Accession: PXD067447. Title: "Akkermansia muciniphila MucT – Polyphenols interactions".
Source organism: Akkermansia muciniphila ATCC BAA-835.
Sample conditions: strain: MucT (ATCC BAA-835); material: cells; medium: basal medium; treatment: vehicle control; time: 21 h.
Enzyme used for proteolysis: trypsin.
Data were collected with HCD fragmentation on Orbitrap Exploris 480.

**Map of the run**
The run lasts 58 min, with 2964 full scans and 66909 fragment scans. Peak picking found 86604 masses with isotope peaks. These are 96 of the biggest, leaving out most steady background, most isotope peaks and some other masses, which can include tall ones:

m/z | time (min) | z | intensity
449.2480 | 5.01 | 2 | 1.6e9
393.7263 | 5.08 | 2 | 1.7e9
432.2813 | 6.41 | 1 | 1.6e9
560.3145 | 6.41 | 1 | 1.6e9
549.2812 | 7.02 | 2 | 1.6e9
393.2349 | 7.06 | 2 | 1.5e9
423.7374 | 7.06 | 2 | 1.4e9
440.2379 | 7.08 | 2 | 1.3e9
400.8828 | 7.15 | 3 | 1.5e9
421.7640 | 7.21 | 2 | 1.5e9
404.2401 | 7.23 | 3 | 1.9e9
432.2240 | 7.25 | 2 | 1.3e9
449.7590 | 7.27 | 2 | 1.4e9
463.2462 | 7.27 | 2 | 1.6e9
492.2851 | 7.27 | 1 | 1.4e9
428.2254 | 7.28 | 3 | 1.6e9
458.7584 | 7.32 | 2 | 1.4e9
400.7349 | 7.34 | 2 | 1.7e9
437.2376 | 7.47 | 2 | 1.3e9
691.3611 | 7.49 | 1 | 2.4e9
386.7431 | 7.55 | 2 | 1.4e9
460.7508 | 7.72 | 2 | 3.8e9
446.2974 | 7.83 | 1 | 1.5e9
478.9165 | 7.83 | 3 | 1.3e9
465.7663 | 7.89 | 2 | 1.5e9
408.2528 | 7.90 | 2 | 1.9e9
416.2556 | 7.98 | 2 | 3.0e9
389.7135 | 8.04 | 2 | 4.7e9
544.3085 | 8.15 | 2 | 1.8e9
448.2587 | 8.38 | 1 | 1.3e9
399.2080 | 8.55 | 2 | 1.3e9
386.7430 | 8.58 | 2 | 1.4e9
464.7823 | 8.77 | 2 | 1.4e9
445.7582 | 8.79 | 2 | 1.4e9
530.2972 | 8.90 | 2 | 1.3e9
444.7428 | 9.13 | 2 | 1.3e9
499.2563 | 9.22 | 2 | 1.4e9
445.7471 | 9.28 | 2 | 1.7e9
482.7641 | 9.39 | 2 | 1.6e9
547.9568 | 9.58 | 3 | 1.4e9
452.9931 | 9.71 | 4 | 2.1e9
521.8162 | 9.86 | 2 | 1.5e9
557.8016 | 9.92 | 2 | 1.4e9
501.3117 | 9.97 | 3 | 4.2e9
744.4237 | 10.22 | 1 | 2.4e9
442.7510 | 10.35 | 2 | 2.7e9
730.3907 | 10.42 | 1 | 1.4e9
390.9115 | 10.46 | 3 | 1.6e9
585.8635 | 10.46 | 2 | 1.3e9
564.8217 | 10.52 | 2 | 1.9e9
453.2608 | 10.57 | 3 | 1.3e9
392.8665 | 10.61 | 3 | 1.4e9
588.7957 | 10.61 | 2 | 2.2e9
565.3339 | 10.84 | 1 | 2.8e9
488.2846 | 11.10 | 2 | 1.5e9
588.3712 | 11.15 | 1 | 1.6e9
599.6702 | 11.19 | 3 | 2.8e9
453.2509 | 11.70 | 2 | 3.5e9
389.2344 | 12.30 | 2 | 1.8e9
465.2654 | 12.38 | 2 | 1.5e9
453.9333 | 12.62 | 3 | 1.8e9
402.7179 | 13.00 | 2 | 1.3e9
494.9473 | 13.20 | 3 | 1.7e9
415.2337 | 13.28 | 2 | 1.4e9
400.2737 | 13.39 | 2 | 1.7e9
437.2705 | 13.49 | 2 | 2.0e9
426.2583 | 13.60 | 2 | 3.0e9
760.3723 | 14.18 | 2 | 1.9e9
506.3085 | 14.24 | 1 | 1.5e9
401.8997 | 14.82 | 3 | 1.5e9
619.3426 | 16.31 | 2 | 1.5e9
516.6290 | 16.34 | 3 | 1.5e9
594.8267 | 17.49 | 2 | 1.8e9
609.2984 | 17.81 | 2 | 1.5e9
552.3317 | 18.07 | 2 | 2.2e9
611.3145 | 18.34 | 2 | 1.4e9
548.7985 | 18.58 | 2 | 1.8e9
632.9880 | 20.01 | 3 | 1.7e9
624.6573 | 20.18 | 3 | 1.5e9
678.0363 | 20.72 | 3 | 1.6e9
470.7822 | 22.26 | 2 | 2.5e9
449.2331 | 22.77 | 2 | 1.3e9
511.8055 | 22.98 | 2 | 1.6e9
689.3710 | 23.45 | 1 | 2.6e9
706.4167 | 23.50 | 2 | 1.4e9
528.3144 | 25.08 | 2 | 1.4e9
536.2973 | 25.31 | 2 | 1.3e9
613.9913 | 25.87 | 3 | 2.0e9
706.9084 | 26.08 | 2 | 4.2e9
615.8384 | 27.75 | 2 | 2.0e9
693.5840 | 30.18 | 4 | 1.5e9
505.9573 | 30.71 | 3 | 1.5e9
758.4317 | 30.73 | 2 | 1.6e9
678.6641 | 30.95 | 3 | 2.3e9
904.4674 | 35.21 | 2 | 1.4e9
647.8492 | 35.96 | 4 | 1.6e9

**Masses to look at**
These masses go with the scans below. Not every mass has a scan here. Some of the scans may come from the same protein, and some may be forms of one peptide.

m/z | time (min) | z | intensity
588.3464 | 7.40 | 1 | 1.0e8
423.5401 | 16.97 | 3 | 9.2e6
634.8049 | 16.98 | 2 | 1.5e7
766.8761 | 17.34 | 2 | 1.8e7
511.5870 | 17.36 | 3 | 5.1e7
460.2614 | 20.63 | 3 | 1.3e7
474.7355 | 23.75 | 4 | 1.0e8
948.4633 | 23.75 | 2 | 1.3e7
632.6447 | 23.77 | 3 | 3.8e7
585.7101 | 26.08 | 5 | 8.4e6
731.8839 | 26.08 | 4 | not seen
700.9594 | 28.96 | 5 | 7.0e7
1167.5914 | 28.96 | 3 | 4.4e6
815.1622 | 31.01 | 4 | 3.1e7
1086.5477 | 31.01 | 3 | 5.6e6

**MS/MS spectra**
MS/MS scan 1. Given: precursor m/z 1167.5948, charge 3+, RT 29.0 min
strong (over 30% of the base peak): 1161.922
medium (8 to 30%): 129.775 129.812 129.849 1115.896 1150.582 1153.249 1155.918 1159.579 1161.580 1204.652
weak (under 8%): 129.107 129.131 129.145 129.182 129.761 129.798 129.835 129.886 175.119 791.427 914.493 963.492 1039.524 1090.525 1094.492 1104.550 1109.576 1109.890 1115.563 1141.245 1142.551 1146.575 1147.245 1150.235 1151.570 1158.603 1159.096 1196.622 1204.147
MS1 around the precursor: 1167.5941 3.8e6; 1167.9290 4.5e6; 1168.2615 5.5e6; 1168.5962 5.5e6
Matched peaks: y1 175.119; b9 1094.492; precursor-H2O(3+) 1161.580; precursor-NH3(3+) 1161.922; y20(2+) 1204.147
ID: SREVGTWYDRIQSVNERPPQPPRGELFMR 60%
Source protein: Non-specific serine/threonine protein kinase (Amuc_1769, B2UMN1), if the peptide is right

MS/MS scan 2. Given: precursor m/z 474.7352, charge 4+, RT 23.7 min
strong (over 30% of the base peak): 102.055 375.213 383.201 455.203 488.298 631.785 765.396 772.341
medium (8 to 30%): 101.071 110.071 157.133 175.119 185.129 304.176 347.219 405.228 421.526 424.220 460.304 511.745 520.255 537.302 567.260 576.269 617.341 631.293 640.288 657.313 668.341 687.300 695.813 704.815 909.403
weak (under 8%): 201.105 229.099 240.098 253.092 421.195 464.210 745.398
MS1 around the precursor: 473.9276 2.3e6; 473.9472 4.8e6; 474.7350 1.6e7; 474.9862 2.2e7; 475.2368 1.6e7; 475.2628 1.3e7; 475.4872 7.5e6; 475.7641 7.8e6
Matched peaks: imm(Q) 101.071; imm(E) 102.055; imm(H) 110.071; y1 175.119; int. HD 253.092; b2 304.176; a3 347.219; b3 375.213; y3 405.228; y7(2+) 455.203; a4 460.304; b4 488.298; y8(2+) 511.745; y4 520.255; y9-H2O(2+) 567.260; y9(2+) 576.269; b5 617.341; y10-H2O(2+) 631.293; y10-NH3(2+) 631.785; y5 657.313; y11-H2O(2+) 695.813; y11(2+) 704.815; b6 745.398; y6 772.341; y7 909.403
ID: RFAIEQEIHDHDMVR 99%
Source protein: Non-specific serine/threonine protein kinase (Amuc_1769, B2UMN1)
Probably mixed in: AIPMIYNK (2+, m/z 475.26): b2 185.129; y3 424.220; y4 537.302; y5 668.341; y6 765.396

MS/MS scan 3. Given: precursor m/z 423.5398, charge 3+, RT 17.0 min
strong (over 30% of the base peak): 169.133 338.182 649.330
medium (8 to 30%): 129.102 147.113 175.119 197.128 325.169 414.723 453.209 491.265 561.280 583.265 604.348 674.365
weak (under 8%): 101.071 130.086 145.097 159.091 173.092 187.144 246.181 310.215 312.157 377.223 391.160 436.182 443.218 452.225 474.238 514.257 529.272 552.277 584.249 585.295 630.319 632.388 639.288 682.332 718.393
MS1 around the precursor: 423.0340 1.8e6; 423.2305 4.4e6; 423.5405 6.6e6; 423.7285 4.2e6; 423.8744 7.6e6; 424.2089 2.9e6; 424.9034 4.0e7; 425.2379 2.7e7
Matched peaks: imm(W) 159.091; y1 175.119; y3-NH3 436.182; y3 453.209; b5 529.272; b6 630.319; y4 639.288
ID: SREVGTWYDR 90%
Source protein: Non-specific serine/threonine protein kinase (Amuc_1769, B2UMN1)

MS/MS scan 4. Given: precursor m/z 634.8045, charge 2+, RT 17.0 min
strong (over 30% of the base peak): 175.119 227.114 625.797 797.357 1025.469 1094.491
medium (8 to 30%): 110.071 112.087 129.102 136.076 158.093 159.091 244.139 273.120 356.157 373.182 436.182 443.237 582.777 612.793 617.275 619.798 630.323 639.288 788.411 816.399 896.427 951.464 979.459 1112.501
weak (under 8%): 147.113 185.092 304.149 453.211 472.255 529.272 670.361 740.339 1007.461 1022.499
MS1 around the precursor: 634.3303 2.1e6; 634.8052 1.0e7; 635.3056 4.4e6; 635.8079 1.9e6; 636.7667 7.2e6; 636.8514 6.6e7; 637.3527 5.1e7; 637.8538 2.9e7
The same neutral mass as scan 3, in a different charge state and at about the same time. Recurring here: scan 3's b5, b6, y1, y3 and y4.
Matched peaks: imm(R-NH3) 112.087; imm(Y) 136.076; y1-NH3 158.093; imm(W) 159.091; y1 175.119; b2-NH3 227.114; b2 244.139; y2-NH3 273.120; b3-NH3 356.157; b3 373.182; y3-NH3 436.182; y3 453.211; b4 472.255; b5 529.272; y9-NH3(2+) 582.777; precursor-H2O(2+) 625.797; b6 630.323; y4 639.288; y5 740.339; y6 797.357; b7 816.399; y7 896.427; a8 951.464; b8 979.459; y8-H2O 1007.461; y8 1025.469; b9 1094.491
ID: SREVGTWYDR 99%
Source protein: Non-specific serine/threonine protein kinase (Amuc_1769, B2UMN1)

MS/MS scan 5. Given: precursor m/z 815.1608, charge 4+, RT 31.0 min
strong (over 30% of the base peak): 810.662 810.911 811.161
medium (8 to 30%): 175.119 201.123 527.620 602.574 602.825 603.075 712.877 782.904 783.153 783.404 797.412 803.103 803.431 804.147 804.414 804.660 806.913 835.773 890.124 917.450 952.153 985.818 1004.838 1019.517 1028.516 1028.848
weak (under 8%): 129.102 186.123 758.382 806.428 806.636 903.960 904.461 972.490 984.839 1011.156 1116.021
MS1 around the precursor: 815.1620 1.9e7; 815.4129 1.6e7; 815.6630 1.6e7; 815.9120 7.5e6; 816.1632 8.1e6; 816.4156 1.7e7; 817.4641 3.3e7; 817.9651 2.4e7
Matched peaks: y1 175.119; a2 201.123; y13(3+) 527.620; y12(2+) 712.877; y26(4+) 782.904; y26(4+) iso1 783.153; y26(4+) iso2 783.404; y20(3+) 803.103; y20(3+) iso1 803.431; precursor-H2O(4+) 810.662; precursor-NH3(4+) 810.911; precursor-NH3(4+) iso1 811.161; y15-NH3(2+) 903.960; y15-NH3(2+) iso1 904.461; b15(2+) 917.450; b25(3+) 984.839; b26(3+) 1028.516; b26(3+) iso1 1028.848
ID: EVGTWYDRIQSVNERPPQPPRGELFMR 60%
Source protein: Non-specific serine/threonine protein kinase (Amuc_1769, B2UMN1), if the peptide is right

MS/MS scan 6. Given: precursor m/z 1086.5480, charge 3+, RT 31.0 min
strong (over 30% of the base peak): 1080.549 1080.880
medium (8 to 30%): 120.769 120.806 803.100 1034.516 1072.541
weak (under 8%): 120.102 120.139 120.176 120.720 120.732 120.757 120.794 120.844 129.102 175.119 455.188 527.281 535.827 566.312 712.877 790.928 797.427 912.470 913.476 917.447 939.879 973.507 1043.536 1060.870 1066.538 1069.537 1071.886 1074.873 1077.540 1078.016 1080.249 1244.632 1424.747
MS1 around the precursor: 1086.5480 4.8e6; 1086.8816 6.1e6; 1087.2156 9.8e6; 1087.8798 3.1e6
Matched peaks: y1 175.119; y4 566.312; y12(2+) 712.877; y13(2+) 790.928; y15(2+) 912.470; b15(2+) 917.447; y26(3+) 1043.536; precursor-H2O(3+) 1080.549; precursor-NH3(3+) 1080.880; b21-H2O(2+) 1244.632; y12 1424.747
ID: EVGTWYDRIQSVNERPPQPPRGELFMR 60%
Source protein: Non-specific serine/threonine protein kinase (Amuc_1769, B2UMN1), if the peptide is right

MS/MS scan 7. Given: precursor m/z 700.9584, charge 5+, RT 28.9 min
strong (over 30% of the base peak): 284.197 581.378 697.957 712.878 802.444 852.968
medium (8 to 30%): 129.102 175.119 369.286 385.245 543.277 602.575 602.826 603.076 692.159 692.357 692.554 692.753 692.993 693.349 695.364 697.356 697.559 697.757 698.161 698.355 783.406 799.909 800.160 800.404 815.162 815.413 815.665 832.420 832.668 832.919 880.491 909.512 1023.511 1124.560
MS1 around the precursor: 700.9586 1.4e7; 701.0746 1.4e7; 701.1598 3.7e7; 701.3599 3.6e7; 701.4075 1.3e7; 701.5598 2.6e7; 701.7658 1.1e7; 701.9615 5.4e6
Matched peaks: y1 175.119; y9-NH3(2+) 543.277; y5 695.364; precursor-H2O(5+) 697.356; precursor-NH3(5+) 697.559; precursor-NH3(5+) iso1 697.757; precursor-NH3(5+) iso2 697.957; precursor-NH3(5+) iso3 698.161; y12(2+) 712.878; b20(3+) 800.404
ID: SREVGTWYDRIQSVNERPPQPPRGELFMR 60%
Source protein: Non-specific serine/threonine protein kinase (Amuc_1769, B2UMN1), if the peptide is right

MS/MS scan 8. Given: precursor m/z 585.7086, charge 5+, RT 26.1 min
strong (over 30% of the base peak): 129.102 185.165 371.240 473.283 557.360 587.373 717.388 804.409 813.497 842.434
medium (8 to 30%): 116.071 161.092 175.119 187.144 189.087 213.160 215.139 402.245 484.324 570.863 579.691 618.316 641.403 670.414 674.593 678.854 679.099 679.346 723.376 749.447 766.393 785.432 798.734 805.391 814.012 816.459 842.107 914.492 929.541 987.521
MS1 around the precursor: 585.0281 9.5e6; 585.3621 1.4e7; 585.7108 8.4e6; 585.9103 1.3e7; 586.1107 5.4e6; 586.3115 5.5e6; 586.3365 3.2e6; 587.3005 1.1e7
Matched peaks: y1 175.119; a2 185.165; b2 213.160; y3 371.240; y4 484.324; y17(3+) 723.376; y18(3+) 766.393; y6 785.432; y19(3+) 804.409; y20(3+) 842.107; y20(3+) iso1 842.434; y15(2+) 987.521
ID: LVSTINEGHFEYRHSLKQDWIPVR 90%
Source protein: Non-specific serine/threonine protein kinase (Amuc_1769, B2UMN1)
Probably mixed in: EILVVVSEGAR (2+, m/z 586.34): y6 618.316; y7 717.388; y8 816.459; y9 929.541

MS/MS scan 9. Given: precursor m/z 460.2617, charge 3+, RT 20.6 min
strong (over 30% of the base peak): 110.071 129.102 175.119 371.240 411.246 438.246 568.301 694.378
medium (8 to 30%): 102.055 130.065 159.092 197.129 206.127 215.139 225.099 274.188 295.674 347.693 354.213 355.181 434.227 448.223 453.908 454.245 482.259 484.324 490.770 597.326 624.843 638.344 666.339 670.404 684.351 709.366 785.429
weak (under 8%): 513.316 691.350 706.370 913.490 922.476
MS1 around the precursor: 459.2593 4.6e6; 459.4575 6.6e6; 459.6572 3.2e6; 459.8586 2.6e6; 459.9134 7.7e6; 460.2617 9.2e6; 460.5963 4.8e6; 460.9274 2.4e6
Against scan 8, this peptide measures about 1545.74 Da lighter. The peaks in common include that scan's y1, y3, y4 and y6.
Matched peaks: imm(H) 110.071; imm(W) 159.092; y1 175.119; int. PV 197.129; b2 225.099; y2 274.188; y3-NH3 354.213; b6(2+) 355.181; y3 371.240; b7(2+) 448.223; y4 484.324; y5 670.404; b6-H2O 691.350; b6 709.366; y6 785.429; y7 913.490
ID: HSLKQDWIPVR 90%
Source protein: Non-specific serine/threonine protein kinase (Amuc_1769, B2UMN1)
Probably mixed in: ELGRPMPWHVR (3+, m/z 459.91): y3 411.246; y4 597.326; b6 684.351; y5 694.378; y7 922.476

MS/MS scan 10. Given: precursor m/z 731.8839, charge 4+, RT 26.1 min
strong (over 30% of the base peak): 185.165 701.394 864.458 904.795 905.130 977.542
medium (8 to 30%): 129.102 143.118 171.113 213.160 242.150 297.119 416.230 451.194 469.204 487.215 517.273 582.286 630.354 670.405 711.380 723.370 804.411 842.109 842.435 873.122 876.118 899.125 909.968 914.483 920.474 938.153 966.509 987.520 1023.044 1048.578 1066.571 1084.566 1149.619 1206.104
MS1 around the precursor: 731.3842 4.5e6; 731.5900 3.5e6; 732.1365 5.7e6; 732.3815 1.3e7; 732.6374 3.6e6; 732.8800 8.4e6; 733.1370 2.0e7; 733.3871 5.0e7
Same neutral mass as scan 8, in a different charge state and at about the same time. Recurring here: scan 8's b2, y15(2+), y17(3+), y19(3+) and y20(3+).
Matched peaks: a2 185.165; b2 213.160; y5 670.405; y17(3+) 723.370; y19(3+) 804.411; y20(3+) 842.109; y22(3+) 904.795; y22(3+) iso1 905.130; y15(2+) 987.520; y17(2+) 1084.566; y19(2+) 1206.104
ID: LVSTINEGHFEYRHSLKQDWIPVR 90%
Source protein: Non-specific serine/threonine protein kinase (Amuc_1769, B2UMN1)

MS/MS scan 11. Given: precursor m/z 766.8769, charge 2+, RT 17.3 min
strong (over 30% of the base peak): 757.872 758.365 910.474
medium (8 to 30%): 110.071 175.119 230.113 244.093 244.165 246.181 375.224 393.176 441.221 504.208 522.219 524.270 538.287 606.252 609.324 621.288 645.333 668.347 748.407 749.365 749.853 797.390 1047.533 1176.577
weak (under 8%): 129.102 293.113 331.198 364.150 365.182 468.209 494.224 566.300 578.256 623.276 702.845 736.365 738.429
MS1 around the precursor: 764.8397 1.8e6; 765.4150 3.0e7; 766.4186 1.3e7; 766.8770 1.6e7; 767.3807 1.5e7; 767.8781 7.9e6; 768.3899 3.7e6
Matched peaks: imm(H) 110.071; y1 175.119; b2 244.093; y3 441.221; b4-H2O 468.209; y8(2+) 524.270; b5-NH3 606.252; b5 623.276; y10(2+) 645.333; y5 668.347; y11(2+) 702.845; b6 736.365; precursor-H2O(2+) 757.872; precursor-NH3(2+) 758.365; y6 797.390; y7 910.474; y8 1047.533; y9 1176.577
ID: QDLEHLENLHER 99%
Source protein: Non-specific serine/threonine protein kinase (Amuc_1769, B2UMN1)

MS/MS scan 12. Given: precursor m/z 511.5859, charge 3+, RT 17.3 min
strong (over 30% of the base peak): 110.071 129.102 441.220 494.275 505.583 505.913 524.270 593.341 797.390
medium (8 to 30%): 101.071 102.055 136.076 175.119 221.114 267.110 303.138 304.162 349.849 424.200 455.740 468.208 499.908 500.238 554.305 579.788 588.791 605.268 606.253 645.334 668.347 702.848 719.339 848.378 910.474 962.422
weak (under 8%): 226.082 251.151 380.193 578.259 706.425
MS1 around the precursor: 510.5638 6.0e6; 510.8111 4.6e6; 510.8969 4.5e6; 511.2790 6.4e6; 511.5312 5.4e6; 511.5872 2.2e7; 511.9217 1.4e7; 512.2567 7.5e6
The same neutral mass as scan 11, in a different charge state and at about the same time. The peaks in common include that scan's y1, y3, y5, y6, y7, y8(2+), y10(2+) and y11(2+).
Matched peaks: a1 101.071; imm(E) 102.055; imm(H) 110.071; y1 175.119; y3(2+) 221.114; b2-H2O 226.082; int. HL 251.151; int. EH 267.110; b5-H2O(2+) 303.138; y2 304.162; int. LEH 380.193; y3 441.220; y7(2+) 455.740; b4-H2O 468.208; precursor-H2O(3+) 505.583; precursor-NH3(3+) 505.913; y8(2+) 524.270; y4 554.305; y9-H2O(2+) 579.788; y9(2+) 588.791; b5-H2O 605.268; b5-NH3 606.253; y10(2+) 645.334; y5 668.347; y11(2+) 702.848; b6-NH3 719.339; y6 797.390; b7-NH3 848.378; y7 910.474; b8-NH3 962.422
ID: QDLEHLENLHER 99%
Source protein: Non-specific serine/threonine protein kinase (Amuc_1769, B2UMN1)

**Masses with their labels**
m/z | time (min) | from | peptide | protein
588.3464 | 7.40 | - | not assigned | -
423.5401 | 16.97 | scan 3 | SREVGTWYDR | Non-specific serine/threonine protein kinase (B2UMN1)
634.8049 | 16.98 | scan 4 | SREVGTWYDR | Non-specific serine/threonine protein kinase (B2UMN1)
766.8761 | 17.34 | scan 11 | QDLEHLENLHER | Non-specific serine/threonine protein kinase (B2UMN1)
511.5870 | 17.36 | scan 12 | QDLEHLENLHER | Non-specific serine/threonine protein kinase (B2UMN1)
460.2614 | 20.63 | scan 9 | HSLKQDWIPVR | Non-specific serine/threonine protein kinase (B2UMN1)
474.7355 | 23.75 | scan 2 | RFAIEQEIHDHDMVR | Non-specific serine/threonine protein kinase (B2UMN1)
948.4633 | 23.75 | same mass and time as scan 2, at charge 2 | RFAIEQEIHDHDMVR | Non-specific serine/threonine protein kinase (B2UMN1)
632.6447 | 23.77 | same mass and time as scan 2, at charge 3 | RFAIEQEIHDHDMVR | Non-specific serine/threonine protein kinase (B2UMN1)
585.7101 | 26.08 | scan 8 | LVSTINEGHFEYRHSLKQDWIPVR | Non-specific serine/threonine protein kinase (B2UMN1)
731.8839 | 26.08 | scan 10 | LVSTINEGHFEYRHSLKQDWIPVR | Non-specific serine/threonine protein kinase (B2UMN1)
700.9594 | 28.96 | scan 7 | SREVGTWYDRIQSVNERPPQPPRGELFMR (uncertain) | Non-specific serine/threonine protein kinase (B2UMN1), if the peptide is right
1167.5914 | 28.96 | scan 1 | SREVGTWYDRIQSVNERPPQPPRGELFMR (uncertain) | Non-specific serine/threonine protein kinase (B2UMN1), if the peptide is right
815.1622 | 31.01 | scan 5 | EVGTWYDRIQSVNERPPQPPRGELFMR (uncertain) | Non-specific serine/threonine protein kinase (B2UMN1), if the peptide is right
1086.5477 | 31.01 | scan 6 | EVGTWYDRIQSVNERPPQPPRGELFMR (uncertain) | Non-specific serine/threonine protein kinase (B2UMN1), if the peptide is right

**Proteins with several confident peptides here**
- Scans 2, 3, 4, 8, 9, 10, 11 and 12: 5 peptides of Non-specific serine/threonine protein kinase (Amuc_1769, B2UMN1). These scans cover residues 138-152, 216-225, 245-268 and 271-282 of its 1171 residues. Scans 1, 5, 6 and 7 may belong here too.